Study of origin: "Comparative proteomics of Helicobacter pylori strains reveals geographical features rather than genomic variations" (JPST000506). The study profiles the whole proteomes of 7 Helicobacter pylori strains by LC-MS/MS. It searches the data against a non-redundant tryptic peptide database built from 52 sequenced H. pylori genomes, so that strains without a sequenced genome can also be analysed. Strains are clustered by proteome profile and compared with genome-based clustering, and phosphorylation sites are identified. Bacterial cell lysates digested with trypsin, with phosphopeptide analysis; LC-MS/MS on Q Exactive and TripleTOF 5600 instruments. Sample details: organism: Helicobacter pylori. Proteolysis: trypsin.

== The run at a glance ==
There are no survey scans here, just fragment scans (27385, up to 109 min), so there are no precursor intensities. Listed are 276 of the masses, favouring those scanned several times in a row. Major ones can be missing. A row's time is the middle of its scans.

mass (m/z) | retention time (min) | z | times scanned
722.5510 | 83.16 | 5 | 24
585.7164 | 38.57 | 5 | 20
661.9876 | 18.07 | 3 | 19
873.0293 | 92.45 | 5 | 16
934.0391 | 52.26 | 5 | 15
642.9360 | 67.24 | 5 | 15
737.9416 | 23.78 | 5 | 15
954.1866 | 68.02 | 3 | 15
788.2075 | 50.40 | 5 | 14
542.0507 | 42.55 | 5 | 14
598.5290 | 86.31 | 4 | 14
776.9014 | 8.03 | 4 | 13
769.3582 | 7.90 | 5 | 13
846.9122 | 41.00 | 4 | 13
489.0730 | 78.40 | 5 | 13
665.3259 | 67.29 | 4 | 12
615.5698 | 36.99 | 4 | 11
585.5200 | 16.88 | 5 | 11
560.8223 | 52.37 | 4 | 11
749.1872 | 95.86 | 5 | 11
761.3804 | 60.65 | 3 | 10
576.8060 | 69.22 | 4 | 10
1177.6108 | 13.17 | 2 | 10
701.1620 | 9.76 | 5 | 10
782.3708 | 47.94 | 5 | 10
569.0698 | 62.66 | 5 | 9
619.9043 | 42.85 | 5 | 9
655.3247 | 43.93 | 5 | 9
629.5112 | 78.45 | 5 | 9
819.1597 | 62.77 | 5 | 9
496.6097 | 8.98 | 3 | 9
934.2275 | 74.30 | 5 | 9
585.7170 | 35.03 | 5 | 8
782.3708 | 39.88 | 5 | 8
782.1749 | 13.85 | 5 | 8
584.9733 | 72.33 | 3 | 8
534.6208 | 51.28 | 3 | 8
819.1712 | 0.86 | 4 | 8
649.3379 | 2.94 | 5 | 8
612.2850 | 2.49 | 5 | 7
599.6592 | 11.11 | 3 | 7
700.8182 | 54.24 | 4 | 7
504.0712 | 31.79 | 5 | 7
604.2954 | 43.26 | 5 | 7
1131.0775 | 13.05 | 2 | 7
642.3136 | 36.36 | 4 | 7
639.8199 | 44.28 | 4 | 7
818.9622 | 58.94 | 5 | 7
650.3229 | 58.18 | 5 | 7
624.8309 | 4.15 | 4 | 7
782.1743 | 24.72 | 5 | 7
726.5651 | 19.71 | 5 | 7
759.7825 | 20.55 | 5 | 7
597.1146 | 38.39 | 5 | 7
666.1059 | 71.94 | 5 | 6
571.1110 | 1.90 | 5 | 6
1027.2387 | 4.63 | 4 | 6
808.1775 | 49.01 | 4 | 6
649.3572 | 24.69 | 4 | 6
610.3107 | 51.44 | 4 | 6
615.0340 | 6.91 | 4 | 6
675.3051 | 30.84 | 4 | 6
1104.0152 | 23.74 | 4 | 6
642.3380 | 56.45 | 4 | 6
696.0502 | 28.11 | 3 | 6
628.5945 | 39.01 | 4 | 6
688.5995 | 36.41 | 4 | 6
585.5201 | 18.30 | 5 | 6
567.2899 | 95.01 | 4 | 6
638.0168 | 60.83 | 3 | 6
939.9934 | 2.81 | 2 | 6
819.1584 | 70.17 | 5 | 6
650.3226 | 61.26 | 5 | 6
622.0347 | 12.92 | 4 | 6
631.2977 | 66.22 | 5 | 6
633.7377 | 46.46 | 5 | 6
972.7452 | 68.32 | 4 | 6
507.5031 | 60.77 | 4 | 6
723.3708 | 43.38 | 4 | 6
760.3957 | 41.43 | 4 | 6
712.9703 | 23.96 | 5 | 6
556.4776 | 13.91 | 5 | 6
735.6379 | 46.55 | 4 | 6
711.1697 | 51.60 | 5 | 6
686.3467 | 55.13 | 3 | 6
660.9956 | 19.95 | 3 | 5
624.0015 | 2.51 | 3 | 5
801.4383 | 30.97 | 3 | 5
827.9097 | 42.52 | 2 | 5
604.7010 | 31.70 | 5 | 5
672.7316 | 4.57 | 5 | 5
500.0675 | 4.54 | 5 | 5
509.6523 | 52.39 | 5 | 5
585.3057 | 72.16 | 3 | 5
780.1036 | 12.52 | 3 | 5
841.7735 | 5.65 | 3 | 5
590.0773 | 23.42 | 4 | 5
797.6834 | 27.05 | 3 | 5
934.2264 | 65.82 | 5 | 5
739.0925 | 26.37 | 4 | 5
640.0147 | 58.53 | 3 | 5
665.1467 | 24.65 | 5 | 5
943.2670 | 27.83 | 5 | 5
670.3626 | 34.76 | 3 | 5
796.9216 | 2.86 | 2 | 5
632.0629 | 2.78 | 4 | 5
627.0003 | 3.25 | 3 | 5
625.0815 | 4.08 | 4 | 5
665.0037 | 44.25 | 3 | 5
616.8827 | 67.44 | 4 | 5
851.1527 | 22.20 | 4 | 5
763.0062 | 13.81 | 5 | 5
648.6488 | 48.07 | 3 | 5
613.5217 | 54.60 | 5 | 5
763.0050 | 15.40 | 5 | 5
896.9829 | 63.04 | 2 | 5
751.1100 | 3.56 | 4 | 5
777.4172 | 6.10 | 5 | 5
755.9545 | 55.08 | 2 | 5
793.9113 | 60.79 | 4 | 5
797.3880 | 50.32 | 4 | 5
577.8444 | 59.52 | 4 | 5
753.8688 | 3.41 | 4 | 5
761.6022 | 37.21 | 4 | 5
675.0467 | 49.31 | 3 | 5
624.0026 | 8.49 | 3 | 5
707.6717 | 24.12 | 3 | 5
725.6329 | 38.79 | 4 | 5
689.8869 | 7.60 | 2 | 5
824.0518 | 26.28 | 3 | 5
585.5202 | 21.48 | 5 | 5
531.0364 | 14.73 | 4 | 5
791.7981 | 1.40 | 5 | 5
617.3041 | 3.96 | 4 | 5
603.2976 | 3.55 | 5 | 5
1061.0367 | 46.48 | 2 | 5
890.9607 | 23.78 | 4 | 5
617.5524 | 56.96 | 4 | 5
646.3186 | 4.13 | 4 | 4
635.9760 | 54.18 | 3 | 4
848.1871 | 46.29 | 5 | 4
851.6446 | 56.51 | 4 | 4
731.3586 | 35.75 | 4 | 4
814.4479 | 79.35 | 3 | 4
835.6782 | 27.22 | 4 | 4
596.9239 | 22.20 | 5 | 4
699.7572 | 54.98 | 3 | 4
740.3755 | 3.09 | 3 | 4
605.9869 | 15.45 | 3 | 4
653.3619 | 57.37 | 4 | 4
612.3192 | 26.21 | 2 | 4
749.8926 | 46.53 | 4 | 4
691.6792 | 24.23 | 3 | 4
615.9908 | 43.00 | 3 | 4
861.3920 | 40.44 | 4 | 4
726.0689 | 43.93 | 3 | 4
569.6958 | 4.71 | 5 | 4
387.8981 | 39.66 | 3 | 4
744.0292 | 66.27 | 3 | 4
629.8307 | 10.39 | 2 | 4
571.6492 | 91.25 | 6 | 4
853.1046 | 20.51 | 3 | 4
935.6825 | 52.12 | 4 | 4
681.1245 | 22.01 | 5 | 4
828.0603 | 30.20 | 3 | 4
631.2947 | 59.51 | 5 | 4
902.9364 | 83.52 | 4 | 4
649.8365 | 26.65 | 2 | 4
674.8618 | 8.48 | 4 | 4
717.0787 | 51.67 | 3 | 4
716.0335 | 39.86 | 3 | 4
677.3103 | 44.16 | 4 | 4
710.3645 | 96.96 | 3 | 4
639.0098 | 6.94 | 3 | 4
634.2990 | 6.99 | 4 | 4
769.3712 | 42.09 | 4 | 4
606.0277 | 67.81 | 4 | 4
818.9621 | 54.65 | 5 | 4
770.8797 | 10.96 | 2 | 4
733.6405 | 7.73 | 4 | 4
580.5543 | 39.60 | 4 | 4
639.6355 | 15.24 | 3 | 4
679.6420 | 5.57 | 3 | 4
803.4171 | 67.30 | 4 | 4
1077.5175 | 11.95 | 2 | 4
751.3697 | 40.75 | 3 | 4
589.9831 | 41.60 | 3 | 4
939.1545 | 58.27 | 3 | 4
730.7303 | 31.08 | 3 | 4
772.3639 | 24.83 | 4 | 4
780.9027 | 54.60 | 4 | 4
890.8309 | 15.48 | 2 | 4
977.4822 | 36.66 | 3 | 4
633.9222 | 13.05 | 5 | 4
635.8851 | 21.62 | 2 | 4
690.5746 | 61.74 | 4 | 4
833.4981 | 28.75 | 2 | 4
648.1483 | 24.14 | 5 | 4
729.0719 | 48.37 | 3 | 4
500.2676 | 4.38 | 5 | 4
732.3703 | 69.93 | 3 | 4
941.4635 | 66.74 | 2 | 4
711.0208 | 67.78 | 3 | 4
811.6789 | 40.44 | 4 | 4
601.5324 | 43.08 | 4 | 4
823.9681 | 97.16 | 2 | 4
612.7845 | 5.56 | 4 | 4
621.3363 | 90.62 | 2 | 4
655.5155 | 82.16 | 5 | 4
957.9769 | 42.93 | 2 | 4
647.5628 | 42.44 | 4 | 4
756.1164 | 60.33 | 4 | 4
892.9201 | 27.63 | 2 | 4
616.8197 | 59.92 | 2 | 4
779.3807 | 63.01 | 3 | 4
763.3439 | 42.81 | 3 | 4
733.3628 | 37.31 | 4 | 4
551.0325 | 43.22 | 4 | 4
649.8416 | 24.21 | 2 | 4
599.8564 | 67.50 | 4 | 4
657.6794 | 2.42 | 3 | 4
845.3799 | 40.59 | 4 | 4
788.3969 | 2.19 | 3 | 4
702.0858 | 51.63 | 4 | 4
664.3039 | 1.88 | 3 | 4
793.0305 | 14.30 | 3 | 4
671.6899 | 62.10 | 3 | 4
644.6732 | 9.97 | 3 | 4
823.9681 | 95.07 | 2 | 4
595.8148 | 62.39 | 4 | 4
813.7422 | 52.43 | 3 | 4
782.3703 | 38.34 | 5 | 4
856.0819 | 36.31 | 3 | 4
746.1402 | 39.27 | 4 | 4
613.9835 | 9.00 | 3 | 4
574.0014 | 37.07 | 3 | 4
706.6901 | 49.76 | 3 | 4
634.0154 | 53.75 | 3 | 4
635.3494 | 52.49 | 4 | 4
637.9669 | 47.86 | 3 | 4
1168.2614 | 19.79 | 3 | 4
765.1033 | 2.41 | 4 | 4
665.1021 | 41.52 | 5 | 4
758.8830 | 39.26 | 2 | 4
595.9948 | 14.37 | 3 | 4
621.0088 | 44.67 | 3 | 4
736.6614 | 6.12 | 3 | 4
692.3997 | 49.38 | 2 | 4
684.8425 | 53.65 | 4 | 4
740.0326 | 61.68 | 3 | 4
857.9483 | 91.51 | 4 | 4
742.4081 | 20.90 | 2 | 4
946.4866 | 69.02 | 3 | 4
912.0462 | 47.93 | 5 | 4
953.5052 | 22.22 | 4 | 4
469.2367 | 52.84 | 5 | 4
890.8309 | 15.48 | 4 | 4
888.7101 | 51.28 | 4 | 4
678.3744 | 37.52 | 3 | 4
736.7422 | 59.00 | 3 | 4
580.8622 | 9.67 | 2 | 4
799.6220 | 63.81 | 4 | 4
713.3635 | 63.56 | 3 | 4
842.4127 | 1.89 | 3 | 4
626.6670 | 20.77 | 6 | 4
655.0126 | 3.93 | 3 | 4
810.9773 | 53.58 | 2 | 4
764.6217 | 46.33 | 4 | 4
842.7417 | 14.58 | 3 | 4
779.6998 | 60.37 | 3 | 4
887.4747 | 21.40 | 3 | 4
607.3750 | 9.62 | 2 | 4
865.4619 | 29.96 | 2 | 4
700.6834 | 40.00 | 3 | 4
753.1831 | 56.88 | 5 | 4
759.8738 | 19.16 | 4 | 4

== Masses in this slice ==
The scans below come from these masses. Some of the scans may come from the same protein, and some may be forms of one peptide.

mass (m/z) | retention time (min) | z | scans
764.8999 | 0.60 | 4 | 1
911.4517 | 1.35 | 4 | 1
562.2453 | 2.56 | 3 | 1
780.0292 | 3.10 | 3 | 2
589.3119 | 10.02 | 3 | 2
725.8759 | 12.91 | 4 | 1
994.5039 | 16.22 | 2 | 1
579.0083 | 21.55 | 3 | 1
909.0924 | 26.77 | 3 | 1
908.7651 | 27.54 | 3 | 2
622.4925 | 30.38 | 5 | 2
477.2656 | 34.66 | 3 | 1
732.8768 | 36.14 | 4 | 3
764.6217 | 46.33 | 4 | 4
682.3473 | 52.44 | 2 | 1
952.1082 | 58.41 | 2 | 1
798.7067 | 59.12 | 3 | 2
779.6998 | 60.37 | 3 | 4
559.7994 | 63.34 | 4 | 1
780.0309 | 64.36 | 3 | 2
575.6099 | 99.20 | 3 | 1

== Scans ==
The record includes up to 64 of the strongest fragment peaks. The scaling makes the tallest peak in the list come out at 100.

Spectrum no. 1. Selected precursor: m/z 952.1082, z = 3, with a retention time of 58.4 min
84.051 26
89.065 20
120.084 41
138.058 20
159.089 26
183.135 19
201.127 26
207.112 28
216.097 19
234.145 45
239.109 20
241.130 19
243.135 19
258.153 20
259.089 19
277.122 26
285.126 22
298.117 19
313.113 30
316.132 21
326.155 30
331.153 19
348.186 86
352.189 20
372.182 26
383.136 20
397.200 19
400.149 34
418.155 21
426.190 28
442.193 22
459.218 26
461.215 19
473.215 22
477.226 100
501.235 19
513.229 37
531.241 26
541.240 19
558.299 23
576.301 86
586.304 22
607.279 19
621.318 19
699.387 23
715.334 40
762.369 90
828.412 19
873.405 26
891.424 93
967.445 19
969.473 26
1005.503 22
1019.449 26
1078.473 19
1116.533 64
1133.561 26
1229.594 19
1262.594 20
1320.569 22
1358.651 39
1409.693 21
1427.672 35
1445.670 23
Potential peptides:
#1 DSQSLLSTHFLESFEELEWVENSK - confident, 99%
From: Metal-dependent hydrolase (F7218_00820, A0A7K1NYB4)
Ion assignments: [(234.145, "y2"), (348.186, "y3"), (477.226, "y4"), (576.301, "y5"), (762.369, "y6"), (891.424, "y7"), (1133.561, "y9"), (1262.594, "y10"), (418.155, "b4"), (531.241, "b5"), (969.473, "b9"), (1116.533, "b10"), (1229.594, "b11"), (1358.651, "b12"), (1445.670, "b13"), (459.218, "y4-H2O"), (558.299, "y5-H2O"), (873.405, "y7-H2O"), (313.113, "b3-H2O"), (400.149, "b4-H2O"), (513.229, "b5-H2O"), (1427.672, "b13-H2O"), (216.097, "internal SQ"), (243.135, "internal LE"), (298.117, "internal EW-H2O"), (316.132, "internal EW"), (473.215, "internal STHF"), (159.089, "immonium W")]

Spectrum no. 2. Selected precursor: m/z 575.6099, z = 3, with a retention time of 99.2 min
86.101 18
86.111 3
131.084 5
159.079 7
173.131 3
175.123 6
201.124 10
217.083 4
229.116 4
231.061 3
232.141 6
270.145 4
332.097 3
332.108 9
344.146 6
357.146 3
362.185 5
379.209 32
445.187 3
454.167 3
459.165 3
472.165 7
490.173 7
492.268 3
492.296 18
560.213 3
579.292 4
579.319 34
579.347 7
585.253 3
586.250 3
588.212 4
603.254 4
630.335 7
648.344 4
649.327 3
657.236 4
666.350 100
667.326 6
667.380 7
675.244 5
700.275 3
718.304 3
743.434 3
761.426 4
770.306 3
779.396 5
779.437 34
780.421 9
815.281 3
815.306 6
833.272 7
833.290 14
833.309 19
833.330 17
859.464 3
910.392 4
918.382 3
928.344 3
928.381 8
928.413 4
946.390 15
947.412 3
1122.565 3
Potential peptides:
#1 SASEDLDDILSSIFGR - confident, 99%
From: DnaJ domain-containing protein (HG562_02360, A0AAE7P6F6)
Ion assignments: [(232.141, "y2"), (379.209, "y3"), (492.296, "y4"), (579.319, "y5"), (666.350, "y6"), (779.437, "y7"), (1122.565, "y10"), (159.079, "b2"), (490.173, "b5"), (603.254, "b6"), (833.309, "b8"), (946.390, "b9"), (362.185, "y3-NH3"), (648.344, "y6-H2O"), (649.327, "y6-NH3"), (761.426, "y7-H2O"), (667.326, "y12-NH3++"), (357.146, "b4-H2O"), (472.165, "b5-H2O"), (585.253, "b6-H2O"), (700.275, "b7-H2O"), (815.306, "b8-H2O"), (928.381, "b9-H2O"), (131.084, "a2"), (229.116, "internal DL"), (231.061, "internal DD"), (332.108, "internal SED"), (445.187, "internal SEDL"), (459.165, "internal DLDD")]

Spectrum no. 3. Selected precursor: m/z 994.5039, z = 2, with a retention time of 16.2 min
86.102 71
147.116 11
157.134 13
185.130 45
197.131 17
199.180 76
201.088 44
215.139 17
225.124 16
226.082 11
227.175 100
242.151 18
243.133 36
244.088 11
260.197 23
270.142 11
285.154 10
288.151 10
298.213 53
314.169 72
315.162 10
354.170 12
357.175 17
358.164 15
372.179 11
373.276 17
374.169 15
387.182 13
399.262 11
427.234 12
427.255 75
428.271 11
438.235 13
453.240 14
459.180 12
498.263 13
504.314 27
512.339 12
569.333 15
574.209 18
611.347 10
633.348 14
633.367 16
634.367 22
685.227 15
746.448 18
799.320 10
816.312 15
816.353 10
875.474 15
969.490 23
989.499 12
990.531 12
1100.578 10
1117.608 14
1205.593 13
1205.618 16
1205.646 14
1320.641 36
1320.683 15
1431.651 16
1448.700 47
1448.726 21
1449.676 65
Potential peptides:
#1 ILAEIEDSQNEIEMLLK - confident, 99%
From: Uncharacterized protein (AA977_06795, A0A1A9HDQ3)
Ion assignments: [(260.197, "y2"), (373.276, "y3"), (504.314, "y4"), (633.367, "y5"), (746.448, "y6"), (875.474, "y7"), (1117.608, "y9"), (1448.700, "y12"), (227.175, "b2"), (298.213, "b3"), (427.255, "b4"), (1100.578, "y9-NH3"), (1431.651, "y12-NH3"), (199.180, "a2"), (399.262, "a4"), (314.169, "internal LAE"), (357.175, "internal NEI"), (358.164, "internal IED"), (372.179, "internal EIE"), (459.180, "internal SQNE")]

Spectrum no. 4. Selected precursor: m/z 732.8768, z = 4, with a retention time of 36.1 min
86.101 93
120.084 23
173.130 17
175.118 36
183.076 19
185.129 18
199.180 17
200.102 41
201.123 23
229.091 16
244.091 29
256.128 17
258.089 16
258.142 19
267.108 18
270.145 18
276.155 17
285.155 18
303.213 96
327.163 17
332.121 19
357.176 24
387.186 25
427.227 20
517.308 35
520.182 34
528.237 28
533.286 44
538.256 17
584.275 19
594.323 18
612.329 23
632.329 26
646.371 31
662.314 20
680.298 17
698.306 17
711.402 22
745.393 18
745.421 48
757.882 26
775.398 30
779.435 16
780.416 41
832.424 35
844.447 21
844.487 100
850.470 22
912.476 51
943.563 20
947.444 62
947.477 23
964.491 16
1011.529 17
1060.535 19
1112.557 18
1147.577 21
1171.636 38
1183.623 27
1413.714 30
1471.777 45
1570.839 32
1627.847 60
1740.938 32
Potential peptides:
#1 AQFDSLIGNANNLVSNVNNVVLDVDKR - confident, 99%
From: MCE family protein (F7218_03135, A0A7K1P076)
Ion assignments: [(175.118, "y1"), (303.213, "y2"), (517.308, "y4"), (632.329, "y5"), (745.421, "y6"), (844.487, "y7"), (943.563, "y8"), (1171.636, "y10"), (1471.777, "y13"), (1570.839, "y14"), (200.102, "b2"), (662.314, "b6"), (775.398, "b7"), (832.424, "b8"), (183.076, "b2-NH3"), (285.155, "internal IGN"), (427.227, "internal VNNV"), (120.084, "immonium F")]
Another precursor seems to contribute: IALQNAVSVSSLLLTTEATVHEIKEEK, charge 4, m/z 731.64; its peaks: b2 185.129, y2 276.155, y7 912.476, y10 1183.623, y12 1413.714, y14 1627.847, y15 1740.938

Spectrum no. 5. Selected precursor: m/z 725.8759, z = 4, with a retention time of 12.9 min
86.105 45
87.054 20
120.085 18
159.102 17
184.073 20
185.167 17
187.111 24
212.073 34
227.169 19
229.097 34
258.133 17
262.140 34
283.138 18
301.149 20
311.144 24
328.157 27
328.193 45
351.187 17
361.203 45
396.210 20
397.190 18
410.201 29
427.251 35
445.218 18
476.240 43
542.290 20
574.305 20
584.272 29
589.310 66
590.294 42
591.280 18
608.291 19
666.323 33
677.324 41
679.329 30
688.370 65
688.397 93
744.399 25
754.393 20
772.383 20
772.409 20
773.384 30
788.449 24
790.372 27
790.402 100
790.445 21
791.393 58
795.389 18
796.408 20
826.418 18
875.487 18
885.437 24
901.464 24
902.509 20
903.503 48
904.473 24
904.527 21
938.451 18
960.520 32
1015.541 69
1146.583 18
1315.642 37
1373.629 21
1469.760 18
Potential peptides:
#1 KAQFDSLIGNANNLVSNVNNVVLDVDK - fairly confident, 90%
From: MCE family protein (F7218_03135, A0A7K1P076)
Ion assignments: [(262.140, "y2"), (361.203, "y3"), (476.240, "y4"), (589.310, "y5"), (688.397, "y6"), (1015.541, "y9"), (328.193, "b3"), (590.294, "b5"), (677.324, "b6"), (790.402, "b7"), (903.503, "b8"), (960.520, "b9"), (772.409, "b7-H2O"), (773.384, "b7-NH3"), (1469.760, "b14-NH3"), (885.437, "b17-NH3++"), (283.138, "internal VSN-H2O"), (301.149, "internal VSN"), (87.054, "immonium N")]

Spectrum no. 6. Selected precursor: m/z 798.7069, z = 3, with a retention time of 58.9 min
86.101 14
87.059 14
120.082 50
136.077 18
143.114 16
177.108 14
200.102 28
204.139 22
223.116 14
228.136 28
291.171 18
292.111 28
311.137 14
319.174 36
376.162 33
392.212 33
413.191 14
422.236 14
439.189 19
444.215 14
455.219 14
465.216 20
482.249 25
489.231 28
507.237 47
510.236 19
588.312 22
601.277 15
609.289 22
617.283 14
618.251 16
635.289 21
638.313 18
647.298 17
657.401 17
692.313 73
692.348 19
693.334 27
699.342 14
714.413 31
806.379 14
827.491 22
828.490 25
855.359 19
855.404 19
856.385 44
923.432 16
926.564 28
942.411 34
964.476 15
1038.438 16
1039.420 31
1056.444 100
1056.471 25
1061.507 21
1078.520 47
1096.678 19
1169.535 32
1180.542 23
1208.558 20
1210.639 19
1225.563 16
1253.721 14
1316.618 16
Potential peptides: none found

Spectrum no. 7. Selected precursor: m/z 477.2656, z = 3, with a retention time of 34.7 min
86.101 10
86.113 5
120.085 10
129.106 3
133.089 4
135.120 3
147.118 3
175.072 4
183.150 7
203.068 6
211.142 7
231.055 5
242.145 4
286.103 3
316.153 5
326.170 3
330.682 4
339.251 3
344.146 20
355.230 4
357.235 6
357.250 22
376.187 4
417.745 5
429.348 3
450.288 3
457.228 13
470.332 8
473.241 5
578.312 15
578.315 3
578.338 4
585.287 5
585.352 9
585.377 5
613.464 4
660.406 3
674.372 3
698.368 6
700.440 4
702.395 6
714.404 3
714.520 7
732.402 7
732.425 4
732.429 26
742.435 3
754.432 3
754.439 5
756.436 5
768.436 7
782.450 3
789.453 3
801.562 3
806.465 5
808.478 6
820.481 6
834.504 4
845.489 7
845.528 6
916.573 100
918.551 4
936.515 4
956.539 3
Potential peptides:
#1 DDIIQIFDLPLK - confident, 99%
From: DnaJ domain-containing protein (HG562_02360, A0AAE7P6F6)
Ion assignments: [(357.250, "y3"), (470.332, "y4"), (585.352, "y5"), (732.429, "y6"), (845.528, "y7"), (344.146, "b3"), (457.228, "b4"), (585.287, "b5"), (698.368, "b6"), (956.539, "y8-NH3"), (203.068, "a2"), (316.153, "a3"), (326.170, "internal DLP"), (355.230, "internal IIQ"), (376.187, "internal IFD"), (473.241, "internal FDLP")]

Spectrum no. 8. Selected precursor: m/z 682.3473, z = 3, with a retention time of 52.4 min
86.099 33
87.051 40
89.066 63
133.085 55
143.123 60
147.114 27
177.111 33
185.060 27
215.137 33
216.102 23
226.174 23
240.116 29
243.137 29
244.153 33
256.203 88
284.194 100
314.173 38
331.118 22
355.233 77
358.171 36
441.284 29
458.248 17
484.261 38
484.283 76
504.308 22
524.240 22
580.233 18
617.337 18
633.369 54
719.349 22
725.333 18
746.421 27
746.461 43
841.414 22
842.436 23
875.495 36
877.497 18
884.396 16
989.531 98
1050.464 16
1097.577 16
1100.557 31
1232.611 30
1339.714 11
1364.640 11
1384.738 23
Compared with scan 3, the neutral mass is about 57.03 Da heavier. Recurring here: scan 3's y5, y6 and y7. Moved by the same mass: that scan's b2 to 284.194, b3 to 355.233, b4 to 484.283.
Potential peptides:
#1 [+57.0215]-ILAEIEDSQNEIEMLLK - leaning, 70%
#2 anything else - doubtful, 30%
From: Uncharacterized protein (AA977_06795, A0A1A9HDQ3), if the peptide is right
Ion assignments: [(147.114, "y1"), (633.369, "y5"), (746.461, "y6"), (875.495, "y7"), (989.531, "y8"), (284.194, "b2"), (355.233, "b3"), (484.283, "b4"), (841.414, "b7"), (244.153, "y4-NH3++"), (1100.557, "y9-NH3"), (256.203, "a2"), (243.137, "internal EI"), (314.173, "internal LAE"), (86.099, "immonium L/I")]

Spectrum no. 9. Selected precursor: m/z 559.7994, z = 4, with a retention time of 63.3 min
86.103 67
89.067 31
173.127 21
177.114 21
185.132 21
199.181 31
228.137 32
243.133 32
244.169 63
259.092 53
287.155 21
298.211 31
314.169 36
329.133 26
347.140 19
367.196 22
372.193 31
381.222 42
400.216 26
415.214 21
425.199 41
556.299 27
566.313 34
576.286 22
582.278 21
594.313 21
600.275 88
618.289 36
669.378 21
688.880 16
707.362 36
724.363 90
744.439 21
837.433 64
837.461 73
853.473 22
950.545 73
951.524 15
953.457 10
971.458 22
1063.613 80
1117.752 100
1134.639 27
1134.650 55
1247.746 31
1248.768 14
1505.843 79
Potential peptides:
#1 MGSALASLEEIALILNQTHPK - confident, 99%
From: Bifunctional protein HldE (hldE, O25529)
Ion assignments: [(244.169, "y2"), (381.222, "y3"), (724.363, "y6"), (837.461, "y7"), (950.545, "y8"), (1063.613, "y9"), (1134.650, "y10"), (1247.746, "y11"), (1505.843, "y13"), (853.473, "y15++"), (347.140, "b4"), (618.289, "b7"), (329.133, "b4-H2O"), (600.275, "b7-H2O"), (971.458, "b10-H2O"), (243.133, "internal LE"), (259.092, "internal EE"), (298.211, "internal IAL"), (314.169, "internal EIA")]

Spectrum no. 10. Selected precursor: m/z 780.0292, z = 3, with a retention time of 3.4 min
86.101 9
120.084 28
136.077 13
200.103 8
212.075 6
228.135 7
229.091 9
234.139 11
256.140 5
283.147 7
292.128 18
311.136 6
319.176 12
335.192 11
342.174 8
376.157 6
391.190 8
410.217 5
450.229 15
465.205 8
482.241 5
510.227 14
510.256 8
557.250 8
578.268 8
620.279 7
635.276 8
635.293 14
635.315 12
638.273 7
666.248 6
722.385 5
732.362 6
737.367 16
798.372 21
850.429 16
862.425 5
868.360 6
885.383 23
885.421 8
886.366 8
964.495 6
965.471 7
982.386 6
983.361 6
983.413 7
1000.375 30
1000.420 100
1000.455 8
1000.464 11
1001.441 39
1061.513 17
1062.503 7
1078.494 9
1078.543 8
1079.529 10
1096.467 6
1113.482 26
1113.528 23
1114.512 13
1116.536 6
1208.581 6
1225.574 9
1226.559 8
Potential peptides:
#1 GAAFYQVINNFIN[+0.9840]SYGQDTSK - fairly confident, 95%
From: Heme transporter BhuA (bhuA_1, A0AAD1DAA1)
Ion assignments: [(335.192, "y3"), (578.268, "y5"), (635.293, "y6"), (798.372, "y7"), (885.383, "y8"), (1000.420, "y9"), (1113.528, "y10"), (557.250, "y10++"), (200.103, "b3"), (510.227, "b5"), (737.367, "b7"), (850.429, "b8"), (964.495, "b9"), (1078.543, "b10"), (868.360, "y8-NH3"), (983.413, "y9-NH3"), (1096.467, "y10-NH3"), (620.279, "b6-H2O"), (1061.513, "b10-NH3"), (1208.581, "b11-NH3"), (482.241, "a5"), (228.135, "internal QV"), (229.091, "internal NN"), (292.128, "internal YQ"), (311.136, "internal FY"), (342.174, "internal INN"), (136.077, "immonium Y")]

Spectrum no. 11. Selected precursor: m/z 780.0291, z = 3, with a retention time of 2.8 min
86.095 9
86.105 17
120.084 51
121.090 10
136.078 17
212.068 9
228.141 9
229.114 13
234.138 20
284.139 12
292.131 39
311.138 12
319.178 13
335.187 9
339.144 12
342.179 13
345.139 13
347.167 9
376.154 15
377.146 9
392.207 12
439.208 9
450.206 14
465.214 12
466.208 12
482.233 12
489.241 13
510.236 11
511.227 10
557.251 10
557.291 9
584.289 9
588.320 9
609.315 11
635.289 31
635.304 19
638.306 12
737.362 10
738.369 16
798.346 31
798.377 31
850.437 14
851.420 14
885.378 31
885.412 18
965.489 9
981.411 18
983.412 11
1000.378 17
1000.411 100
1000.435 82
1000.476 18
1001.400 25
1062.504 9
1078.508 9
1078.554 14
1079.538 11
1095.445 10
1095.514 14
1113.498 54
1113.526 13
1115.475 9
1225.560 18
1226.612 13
The same precursor as scan 10. Shared peaks include scan 10's b7, b8, y3, y6, y7, y8, y9 and y10++.
Potential peptides:
#1 GAAFYQVINNFIN[+0.9840]SYGQDTSK - fairly confident, 95%
From: Heme transporter BhuA (bhuA_1, A0AAD1DAA1)
Ion assignments: [(234.138, "y2"), (335.187, "y3"), (635.304, "y6"), (798.377, "y7"), (885.378, "y8"), (1000.411, "y9"), (1113.498, "y10"), (557.251, "y10++"), (347.167, "b4"), (510.236, "b5"), (638.306, "b6"), (737.362, "b7"), (850.437, "b8"), (1078.508, "b10"), (983.412, "y9-NH3"), (1095.514, "y10-H2O"), (482.233, "a5"), (345.139, "internal QDT"), (489.241, "internal INNF"), (86.095, "immonium L/I"), (136.078, "immonium Y")]

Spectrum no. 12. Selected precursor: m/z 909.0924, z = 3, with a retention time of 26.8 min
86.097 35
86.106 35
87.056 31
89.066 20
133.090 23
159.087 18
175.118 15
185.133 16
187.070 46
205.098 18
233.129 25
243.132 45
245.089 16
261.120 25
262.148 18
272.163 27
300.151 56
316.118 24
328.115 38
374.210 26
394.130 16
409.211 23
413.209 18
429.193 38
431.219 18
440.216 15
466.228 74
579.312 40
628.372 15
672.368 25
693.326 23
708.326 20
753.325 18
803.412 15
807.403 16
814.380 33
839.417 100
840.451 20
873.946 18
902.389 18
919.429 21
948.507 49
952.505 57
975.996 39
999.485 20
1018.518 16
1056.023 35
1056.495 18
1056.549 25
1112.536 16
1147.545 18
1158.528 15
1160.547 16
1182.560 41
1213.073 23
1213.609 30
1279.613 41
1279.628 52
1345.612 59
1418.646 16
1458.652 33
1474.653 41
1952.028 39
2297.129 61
Potential peptides:
#1 DAIEWC[+57.0215]GFRPLTPN[+0.9840]DIPYLGFDK - fairly confident, 95%
From: Oxidoreductase (AA973_04290, A0A1A9HB94)
Ion assignments: [(409.211, "y3"), (466.228, "y4"), (579.312, "y5"), (839.417, "y7"), (952.505, "y8"), (1182.560, "y10"), (1279.628, "y11"), (873.946, "y15++"), (975.996, "y17++"), (1056.023, "y18++"), (2297.129, "y19"), (187.070, "b2"), (300.151, "b3"), (429.193, "b4"), (1345.612, "b11"), (272.163, "a3"), (205.098, "internal GF"), (233.129, "internal PY-CO"), (243.132, "internal IE"), (261.120, "internal PY"), (86.097, "immonium L/I")]

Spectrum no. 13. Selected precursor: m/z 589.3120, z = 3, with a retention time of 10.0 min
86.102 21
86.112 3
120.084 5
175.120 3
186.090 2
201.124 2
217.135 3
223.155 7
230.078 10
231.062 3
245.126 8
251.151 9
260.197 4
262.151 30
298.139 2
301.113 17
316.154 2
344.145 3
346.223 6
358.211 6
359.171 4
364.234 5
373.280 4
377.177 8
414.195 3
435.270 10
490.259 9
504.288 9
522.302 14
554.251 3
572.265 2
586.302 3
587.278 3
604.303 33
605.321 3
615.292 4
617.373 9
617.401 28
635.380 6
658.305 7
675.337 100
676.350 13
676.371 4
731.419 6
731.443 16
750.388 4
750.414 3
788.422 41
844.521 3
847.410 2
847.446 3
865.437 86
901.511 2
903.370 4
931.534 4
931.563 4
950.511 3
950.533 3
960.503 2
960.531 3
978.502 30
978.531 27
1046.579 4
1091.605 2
Potential peptides:
#1 HILASIDDLIANLDSR - confident, 99%
From: MCE family protein (F7218_03135, A0A7K1P076)
Ion assignments: [(175.120, "y1"), (262.151, "y2"), (377.177, "y3"), (490.259, "y4"), (604.303, "y5"), (675.337, "y6"), (788.422, "y7"), (901.511, "y8"), (251.151, "b2"), (364.234, "b3"), (435.270, "b4"), (522.302, "b5"), (635.380, "b6"), (750.414, "b7"), (865.437, "b8"), (978.531, "b9"), (1091.605, "b10"), (245.126, "y2-NH3"), (359.171, "y3-H2O"), (587.278, "y5-NH3"), (658.305, "y6-NH3"), (346.223, "b3-H2O"), (504.288, "b5-H2O"), (617.373, "b6-H2O"), (960.503, "b9-H2O"), (223.155, "a2"), (950.533, "a9"), (201.124, "internal SI"), (231.062, "internal DD"), (344.145, "internal IDD"), (414.195, "internal ANLD")]

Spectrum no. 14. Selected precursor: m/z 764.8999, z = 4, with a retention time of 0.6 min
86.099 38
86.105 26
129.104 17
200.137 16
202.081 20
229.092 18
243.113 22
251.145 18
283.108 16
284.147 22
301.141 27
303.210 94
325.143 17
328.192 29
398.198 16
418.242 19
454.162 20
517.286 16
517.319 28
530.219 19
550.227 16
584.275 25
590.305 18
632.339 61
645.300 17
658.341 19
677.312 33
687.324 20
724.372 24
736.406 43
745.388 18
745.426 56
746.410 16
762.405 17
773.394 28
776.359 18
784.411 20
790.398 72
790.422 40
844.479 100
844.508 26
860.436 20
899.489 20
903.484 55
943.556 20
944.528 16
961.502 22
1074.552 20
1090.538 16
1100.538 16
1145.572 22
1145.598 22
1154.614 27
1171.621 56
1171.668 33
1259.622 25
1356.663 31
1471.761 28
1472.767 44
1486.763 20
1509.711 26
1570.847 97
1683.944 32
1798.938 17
Relative to scan 4, the neutral mass is about 128.09 Da heavier. Recurring here: scan 4's y4, y5, y6, y7, y8, y10, y13 and y14. Moved by the same mass: scan 4's b2 to 328.192 (b3 here), b6 to 790.398 (b7 here), b7 to 903.484 (b8 here).
Potential peptides:
#1 KAQFDSLIGNANNLVSNVNNVVLDVDKR - confident, 99%
From: MCE family protein (F7218_03135, A0A7K1P076)
Ion assignments: [(303.210, "y2"), (418.242, "y3"), (517.319, "y4"), (632.339, "y5"), (745.426, "y6"), (844.479, "y7"), (943.556, "y8"), (1171.621, "y10"), (1471.761, "y13"), (736.406, "y13++"), (1570.847, "y14"), (1683.944, "y15"), (899.489, "y16++"), (200.137, "b2"), (328.192, "b3"), (677.312, "b6"), (790.398, "b7"), (903.484, "b8"), (1074.552, "b10"), (1145.598, "b11"), (1259.622, "b12"), (1486.763, "b14"), (961.502, "b27+++"), (1154.614, "y10-NH3"), (773.394, "b7-NH3"), (1356.663, "b13-NH3"), (784.411, "b15-H2O++"), (762.405, "a7"), (202.081, "internal SN"), (229.092, "internal NN"), (86.099, "immonium L/I"), (1472.767, "y13 M+1")]

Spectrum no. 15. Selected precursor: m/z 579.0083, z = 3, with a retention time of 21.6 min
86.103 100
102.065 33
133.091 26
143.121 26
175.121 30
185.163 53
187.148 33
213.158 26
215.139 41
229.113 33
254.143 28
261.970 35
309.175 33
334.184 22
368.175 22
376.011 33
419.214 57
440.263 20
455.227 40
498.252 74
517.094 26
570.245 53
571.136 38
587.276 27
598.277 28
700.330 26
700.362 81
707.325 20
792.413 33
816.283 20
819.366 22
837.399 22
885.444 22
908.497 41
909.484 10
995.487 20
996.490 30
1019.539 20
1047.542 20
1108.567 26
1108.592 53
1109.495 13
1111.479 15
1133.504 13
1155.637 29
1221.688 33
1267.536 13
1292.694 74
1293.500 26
Potential peptides: none found

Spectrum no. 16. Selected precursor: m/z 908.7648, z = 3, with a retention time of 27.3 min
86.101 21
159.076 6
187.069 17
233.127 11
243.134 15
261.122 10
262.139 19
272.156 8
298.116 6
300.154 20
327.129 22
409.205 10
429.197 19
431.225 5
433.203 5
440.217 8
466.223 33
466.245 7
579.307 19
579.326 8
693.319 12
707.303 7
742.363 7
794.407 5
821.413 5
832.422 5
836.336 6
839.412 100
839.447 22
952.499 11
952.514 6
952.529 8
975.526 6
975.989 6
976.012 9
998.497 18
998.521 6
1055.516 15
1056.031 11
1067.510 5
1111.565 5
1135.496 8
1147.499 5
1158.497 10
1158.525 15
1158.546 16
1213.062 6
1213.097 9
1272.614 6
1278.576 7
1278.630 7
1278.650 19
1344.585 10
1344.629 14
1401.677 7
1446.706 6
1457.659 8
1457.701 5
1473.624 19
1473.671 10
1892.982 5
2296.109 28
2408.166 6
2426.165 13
Compared with scan 12, the neutral mass is about 0.98 Da lighter. The peaks in common include that scan's b2, b3, b4, y3, y4, y5, y7 and y8. Shifted by that mass, divided by the ion's charge: that scan's y11 to 1278.630, y17++ to 975.526, y18++ to 1055.516, y19 to 2296.109.
Potential peptides:
#1 DAIEWC[+57.0215]GFRPLTPNDIPYLGFDK - confident, 99%
From: Oxidoreductase (AA973_04290, A0A1A9HB94)
Ion assignments: [(262.139, "y2"), (409.205, "y3"), (466.223, "y4"), (579.307, "y5"), (742.363, "y6"), (839.412, "y7"), (952.514, "y8"), (1278.630, "y11"), (1892.982, "y16"), (975.526, "y17++"), (1055.516, "y18++"), (2296.109, "y19"), (1213.097, "y20++"), (187.069, "b2"), (300.154, "b3"), (429.197, "b4"), (1135.496, "b9"), (1446.706, "b12"), (1158.546, "b20++"), (821.413, "y7-H2O"), (2408.166, "y20-NH3"), (159.076, "a2"), (272.156, "a3"), (327.129, "internal PND"), (431.225, "internal PYLG"), (433.203, "internal LGFD"), (693.319, "internal PYLGFD")]

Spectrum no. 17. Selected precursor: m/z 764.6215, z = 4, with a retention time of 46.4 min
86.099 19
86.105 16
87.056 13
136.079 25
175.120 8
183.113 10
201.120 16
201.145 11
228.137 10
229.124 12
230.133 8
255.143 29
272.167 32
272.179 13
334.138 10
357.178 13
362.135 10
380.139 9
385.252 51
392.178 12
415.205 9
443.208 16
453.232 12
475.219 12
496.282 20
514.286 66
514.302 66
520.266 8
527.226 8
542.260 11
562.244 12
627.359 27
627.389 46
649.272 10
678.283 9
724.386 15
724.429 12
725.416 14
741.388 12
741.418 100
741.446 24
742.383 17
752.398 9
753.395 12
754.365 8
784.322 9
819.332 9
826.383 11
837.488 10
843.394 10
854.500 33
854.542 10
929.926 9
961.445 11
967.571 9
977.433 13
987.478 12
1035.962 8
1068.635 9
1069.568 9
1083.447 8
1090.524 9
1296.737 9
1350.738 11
Potential peptides:
#1 LDYTSSTSNNYAYAHAVETLLNLEIPR - fairly confident, 90%
From: a variant or close relative of NADH-quinone oxidoreductase subunit D (nuoD, Q9ZJW4)
Ion assignments: [(175.120, "y1"), (272.167, "y2"), (385.252, "y3"), (514.302, "y4"), (741.418, "y6"), (854.500, "y7"), (967.571, "y8"), (1068.635, "y9"), (1296.737, "y11"), (392.178, "b3"), (1083.447, "b10"), (255.143, "y2-NH3"), (496.282, "y4-H2O"), (724.386, "y6-NH3"), (837.488, "y7-NH3"), (1350.738, "y12-NH3"), (475.219, "b4-H2O"), (562.244, "b5-H2O"), (649.272, "b6-H2O"), (1035.962, "b19-H2O++"), (201.120, "a2"), (380.139, "internal DYT")]

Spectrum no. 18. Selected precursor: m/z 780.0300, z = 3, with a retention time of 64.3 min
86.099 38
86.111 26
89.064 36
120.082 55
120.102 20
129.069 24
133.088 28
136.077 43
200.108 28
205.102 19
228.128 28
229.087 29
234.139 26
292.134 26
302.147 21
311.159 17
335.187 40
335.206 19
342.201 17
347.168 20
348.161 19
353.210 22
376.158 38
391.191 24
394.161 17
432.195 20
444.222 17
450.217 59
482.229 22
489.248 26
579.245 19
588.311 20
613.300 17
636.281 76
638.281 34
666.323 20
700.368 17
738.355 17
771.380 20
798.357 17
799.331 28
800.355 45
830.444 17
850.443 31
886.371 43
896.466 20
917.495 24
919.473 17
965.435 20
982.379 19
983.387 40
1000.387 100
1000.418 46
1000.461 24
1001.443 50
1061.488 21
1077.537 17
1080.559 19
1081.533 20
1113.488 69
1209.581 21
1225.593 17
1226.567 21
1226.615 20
The same precursor as scan 10, but 61 min later. A modification may sit on another residue here, which would move the fragments between the two sites. Shared peaks include scan 10's b8, y3 and y9.
Potential peptides:
#1 GAAFYQVINNFINSYGQ[+0.9840]DTSK - fairly confident, 85%
#2 anything else - doubtful, 15%
From: Heme transporter BhuA (bhuA_1, A0AAD1DAA1)
Ion assignments: [(234.139, "y2"), (335.187, "y3"), (450.217, "y4"), (636.281, "y6"), (799.331, "y7"), (886.371, "y8"), (1000.418, "y9"), (1113.488, "y10"), (347.168, "b4"), (638.281, "b6"), (850.443, "b8"), (1225.593, "b11"), (983.387, "y9-NH3"), (1061.488, "b10-NH3"), (376.158, "internal NNF"), (86.099, "immonium L/I"), (120.082, "immonium F"), (136.077, "immonium Y")]

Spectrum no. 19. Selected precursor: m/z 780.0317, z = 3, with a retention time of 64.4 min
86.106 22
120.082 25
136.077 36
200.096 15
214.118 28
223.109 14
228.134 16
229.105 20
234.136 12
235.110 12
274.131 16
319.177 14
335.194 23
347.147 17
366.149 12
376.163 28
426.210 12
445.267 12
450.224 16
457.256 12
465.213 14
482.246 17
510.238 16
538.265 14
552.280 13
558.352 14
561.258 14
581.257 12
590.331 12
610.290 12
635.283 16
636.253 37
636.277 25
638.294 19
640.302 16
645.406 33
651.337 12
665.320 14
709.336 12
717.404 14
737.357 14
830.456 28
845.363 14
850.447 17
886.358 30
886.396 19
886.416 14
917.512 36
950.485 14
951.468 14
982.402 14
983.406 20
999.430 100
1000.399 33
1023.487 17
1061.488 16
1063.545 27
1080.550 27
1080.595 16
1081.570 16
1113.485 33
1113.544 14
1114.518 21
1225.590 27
Potential peptides:
#1 GAAFYQVINNFINSYGQDTSK with an M+1 precursor - tentative, 40%
#2 GAAFYQVINNFINSYGQ[+0.9840]DTSK - doubtful, 15%
#3 GAAFYQVINN[+0.9840]FINSYGQDTSK - doubtful, 10%
#4 GAAFYQVIN[+0.9840]NFINSYGQDTSK - doubtful, 5%
#5 anything else - doubtful, 30%
From: Heme transporter BhuA (bhuA_1, A0AAD1DAA1), if the peptide is right
Ion assignments (top candidate): [(335.194, "y3"), (450.224, "y4"), (999.430, "y9"), (510.238, "b5"), (638.294, "b6"), (737.357, "b7"), (850.447, "b8"), (1225.590, "b11"), (561.258, "y5-NH3"), (982.402, "y9-NH3"), (1061.488, "b10-NH3"), (376.163, "internal NNF"), (538.265, "internal FYQV"), (120.082, "immonium F"), (136.077, "immonium Y"), (983.406, "y9-NH3 M+1")]

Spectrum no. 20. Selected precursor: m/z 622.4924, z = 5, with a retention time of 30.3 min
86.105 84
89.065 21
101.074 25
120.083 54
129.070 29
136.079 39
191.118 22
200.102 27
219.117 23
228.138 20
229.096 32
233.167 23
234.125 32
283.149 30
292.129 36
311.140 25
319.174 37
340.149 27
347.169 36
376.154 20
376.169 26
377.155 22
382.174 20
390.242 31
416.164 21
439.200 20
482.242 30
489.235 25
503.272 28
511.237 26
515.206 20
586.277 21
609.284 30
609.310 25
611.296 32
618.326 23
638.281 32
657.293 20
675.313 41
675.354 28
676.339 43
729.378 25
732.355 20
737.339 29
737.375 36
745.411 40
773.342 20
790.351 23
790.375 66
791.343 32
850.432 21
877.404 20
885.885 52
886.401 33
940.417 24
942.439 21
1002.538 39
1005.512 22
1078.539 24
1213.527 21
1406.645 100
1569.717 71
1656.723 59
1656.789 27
Compared with scan 18, this peptide measures about 770.36 Da heavier. Recurring here: that scan's b4, b6 and b8. Shifted by that mass: scan 18's y6 to 1406.645 (y15 here), y7 to 1569.717 (y16 here), y8 to 1656.723 (y17 here).
Potential peptides:
#1 GAAFYQVINNFINSYGQDTSKN[+0.9840]GGGNATAK - fairly confident, 90%
From: Heme transporter BhuA (bhuA_1, A0AAD1DAA1)
Ion assignments: [(390.242, "y4"), (618.326, "y7"), (675.354, "y8"), (790.375, "y9"), (1005.512, "y11"), (611.296, "y13++"), (675.313, "y14++"), (1406.645, "y15"), (1569.717, "y16"), (1656.723, "y17"), (885.885, "y18++"), (942.439, "y19++"), (200.102, "b3"), (347.169, "b4"), (638.281, "b6"), (737.375, "b7"), (850.432, "b8"), (1078.539, "b10"), (773.342, "y9-NH3"), (319.174, "a4"), (382.174, "internal AFY"), (439.200, "internal FYQ"), (120.083, "immonium F")]

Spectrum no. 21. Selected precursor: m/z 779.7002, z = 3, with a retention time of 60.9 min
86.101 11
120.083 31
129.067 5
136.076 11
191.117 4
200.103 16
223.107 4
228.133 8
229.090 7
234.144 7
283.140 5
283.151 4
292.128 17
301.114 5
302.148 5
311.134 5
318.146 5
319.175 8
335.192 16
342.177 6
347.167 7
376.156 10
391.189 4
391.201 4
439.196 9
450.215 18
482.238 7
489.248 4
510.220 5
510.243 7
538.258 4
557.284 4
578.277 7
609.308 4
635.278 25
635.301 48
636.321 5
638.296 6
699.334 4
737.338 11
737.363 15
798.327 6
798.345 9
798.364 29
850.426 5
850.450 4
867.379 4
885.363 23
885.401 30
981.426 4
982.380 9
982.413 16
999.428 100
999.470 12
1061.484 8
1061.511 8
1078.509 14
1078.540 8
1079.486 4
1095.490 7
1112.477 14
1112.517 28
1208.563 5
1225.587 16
Against scan 11, the neutral mass is about 0.99 Da lighter. Shared peaks include scan 11's b5, b6, b7, b8, y2, y3, y6 and y7. Moved by the same mass: scan 11's y9 to 999.428, y10 to 1112.517.
Potential peptides:
#1 GAAFYQVINNFINSYGQDTSK - confident, 99%
From: Heme transporter BhuA (bhuA_1, A0AAD1DAA1)
Ion assignments: [(234.144, "y2"), (335.192, "y3"), (450.215, "y4"), (578.277, "y5"), (635.301, "y6"), (798.364, "y7"), (885.401, "y8"), (999.428, "y9"), (1112.517, "y10"), (850.426, "y15++"), (129.067, "b2"), (200.103, "b3"), (347.167, "b4"), (510.243, "b5"), (638.296, "b6"), (737.363, "b7"), (850.450, "b8"), (1078.540, "b10"), (1225.587, "b11"), (867.379, "y8-H2O"), (981.426, "y9-H2O"), (982.413, "y9-NH3"), (1095.490, "y10-NH3"), (1061.511, "b10-NH3"), (1208.563, "b11-NH3"), (319.175, "a4"), (482.238, "a5"), (228.133, "internal QV"), (292.128, "internal YQ"), (301.114, "internal GQD"), (342.177, "internal INN"), (391.201, "internal YQV"), (439.196, "internal FYQ"), (489.248, "internal INNF"), (120.083, "immonium F"), (136.076, "immonium Y")]

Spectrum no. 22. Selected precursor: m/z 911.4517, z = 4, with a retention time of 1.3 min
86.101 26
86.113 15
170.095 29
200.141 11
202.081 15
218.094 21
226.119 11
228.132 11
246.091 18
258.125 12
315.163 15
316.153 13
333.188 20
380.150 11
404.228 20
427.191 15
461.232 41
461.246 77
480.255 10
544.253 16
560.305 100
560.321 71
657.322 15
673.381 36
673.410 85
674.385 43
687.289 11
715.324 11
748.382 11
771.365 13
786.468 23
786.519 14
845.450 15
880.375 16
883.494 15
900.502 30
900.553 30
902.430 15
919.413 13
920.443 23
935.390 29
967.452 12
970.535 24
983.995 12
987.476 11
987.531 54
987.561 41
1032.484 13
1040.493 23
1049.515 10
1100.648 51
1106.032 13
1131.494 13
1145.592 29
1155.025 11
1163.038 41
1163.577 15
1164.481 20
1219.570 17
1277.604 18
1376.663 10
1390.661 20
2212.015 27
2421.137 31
Potential peptides:
#1 NMPQNSHAIGNIIGGFM[+15.9949]QANYNLLKNLIVGAGTR - fairly confident, 90%
From: Heme transporter BhuA (bhuA_1, A0AAD1DAA1)
Ion assignments: [(333.188, "y3"), (404.228, "y4"), (461.246, "y5"), (560.321, "y6"), (673.410, "y7"), (786.468, "y8"), (246.091, "b2"), (880.375, "b8"), (1277.604, "b12"), (883.494, "y9-NH3"), (987.531, "y18-H2O++"), (1032.484, "b10-H2O"), (218.094, "a2")]

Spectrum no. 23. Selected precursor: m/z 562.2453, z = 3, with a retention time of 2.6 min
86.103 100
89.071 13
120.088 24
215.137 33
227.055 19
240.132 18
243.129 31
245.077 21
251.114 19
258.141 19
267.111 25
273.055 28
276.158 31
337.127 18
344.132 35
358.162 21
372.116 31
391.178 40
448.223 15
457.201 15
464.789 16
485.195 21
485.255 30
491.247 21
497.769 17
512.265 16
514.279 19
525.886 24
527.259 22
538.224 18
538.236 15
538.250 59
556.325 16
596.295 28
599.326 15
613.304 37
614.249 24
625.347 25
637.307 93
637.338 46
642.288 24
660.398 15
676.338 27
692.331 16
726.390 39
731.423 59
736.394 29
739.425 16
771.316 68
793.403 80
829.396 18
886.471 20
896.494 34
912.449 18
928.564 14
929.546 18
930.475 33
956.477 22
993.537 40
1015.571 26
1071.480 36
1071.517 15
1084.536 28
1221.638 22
Potential peptides:
#1 C[+39.9949]EVLEDYGVVFDEK - leaning, 75%
#2 anything else - doubtful, 25%
From: Metal-dependent hydrolase (F7218_00820, A0A7K1NYB4), if the peptide is right
Ion assignments: [(276.158, "y2"), (391.178, "y3"), (538.250, "y4"), (637.307, "y5"), (736.394, "y6"), (793.403, "y7"), (956.477, "y8"), (1071.517, "y9"), (273.055, "b2"), (372.116, "b3"), (614.249, "b5"), (258.141, "y2-H2O"), (344.132, "a3"), (358.162, "internal LED")]

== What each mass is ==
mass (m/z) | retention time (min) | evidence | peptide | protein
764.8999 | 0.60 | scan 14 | KAQFDSLIGNANNLVSNVNNVVLDVDKR | MCE family protein (A0A7K1P076)
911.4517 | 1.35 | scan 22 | NMPQNSHAIGNIIGGFM[+15.9949]QANYNLLKNLIVGAGTR | Heme transporter BhuA (A0AAD1DAA1)
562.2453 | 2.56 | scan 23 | C[+39.9949]EVLEDYGVVFDEK (uncertain) | Metal-dependent hydrolase (A0A7K1NYB4), if the peptide is right
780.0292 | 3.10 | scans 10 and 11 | GAAFYQVINNFIN[+0.9840]SYGQDTSK | Heme transporter BhuA (A0AAD1DAA1)
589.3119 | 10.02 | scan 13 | HILASIDDLIANLDSR | MCE family protein (A0A7K1P076)
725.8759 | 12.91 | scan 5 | KAQFDSLIGNANNLVSNVNNVVLDVDK | MCE family protein (A0A7K1P076)
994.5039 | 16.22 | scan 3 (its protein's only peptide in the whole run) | ILAEIEDSQNEIEMLLK | Uncharacterized protein (A0A1A9HDQ3) (rests on one peptide)
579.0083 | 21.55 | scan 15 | unlabelled | -
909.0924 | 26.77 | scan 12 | DAIEWC[+57.0215]GFRPLTPN[+0.9840]DIPYLGFDK | Oxidoreductase (A0A1A9HB94)
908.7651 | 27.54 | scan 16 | DAIEWC[+57.0215]GFRPLTPNDIPYLGFDK | Oxidoreductase (A0A1A9HB94)
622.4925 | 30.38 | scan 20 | GAAFYQVINNFINSYGQDTSKN[+0.9840]GGGNATAK | Heme transporter BhuA (A0AAD1DAA1)
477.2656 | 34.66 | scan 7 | DDIIQIFDLPLK | DnaJ domain-containing protein (A0AAE7P6F6)
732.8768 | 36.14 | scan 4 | AQFDSLIGNANNLVSNVNNVVLDVDKR | MCE family protein (A0A7K1P076)
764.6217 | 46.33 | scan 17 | LDYTSSTSNNYAYAHAVETLLNLEIPR | a variant or close relative of nuoD
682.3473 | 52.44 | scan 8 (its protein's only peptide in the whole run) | [+57.0215]-ILAEIEDSQNEIEMLLK (uncertain) | Uncharacterized protein (A0A1A9HDQ3), if the peptide is right (rests on one peptide)
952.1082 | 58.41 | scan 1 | DSQSLLSTHFLESFEELEWVENSK | Metal-dependent hydrolase (A0A7K1NYB4)
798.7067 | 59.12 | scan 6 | unlabelled | -
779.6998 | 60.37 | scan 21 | GAAFYQVINNFINSYGQDTSK | Heme transporter BhuA (A0AAD1DAA1)
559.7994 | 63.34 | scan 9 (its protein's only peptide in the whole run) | MGSALASLEEIALILNQTHPK | hldE (rests on one peptide)
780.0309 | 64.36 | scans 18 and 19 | GAAFYQVINNFINSYGQ[+0.9840]DTSK | Heme transporter BhuA (A0AAD1DAA1)
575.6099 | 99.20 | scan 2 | SASEDLDDILSSIFGR | DnaJ domain-containing protein (A0AAE7P6F6)

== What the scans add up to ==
- Scans 2 and 7: 2 peptides of DnaJ domain-containing protein (HG562_02360, A0AAE7P6F6). These scans cover residues 85-100 and 202-213 of its 288 residues.
- Scans 4, 5, 13 and 14: 4 peptides of MCE family protein (F7218_03135, A0A7K1P076). These scans cover residues 175-218 of its 271 residues.
- Scans 10, 11, 18, 20, 21 and 22: 3 peptides of Heme transporter BhuA (bhuA_1, A0AAD1DAA1). These scans cover residues 533-566 and 654-683 of its 863 residues. Scan 19 may belong here too.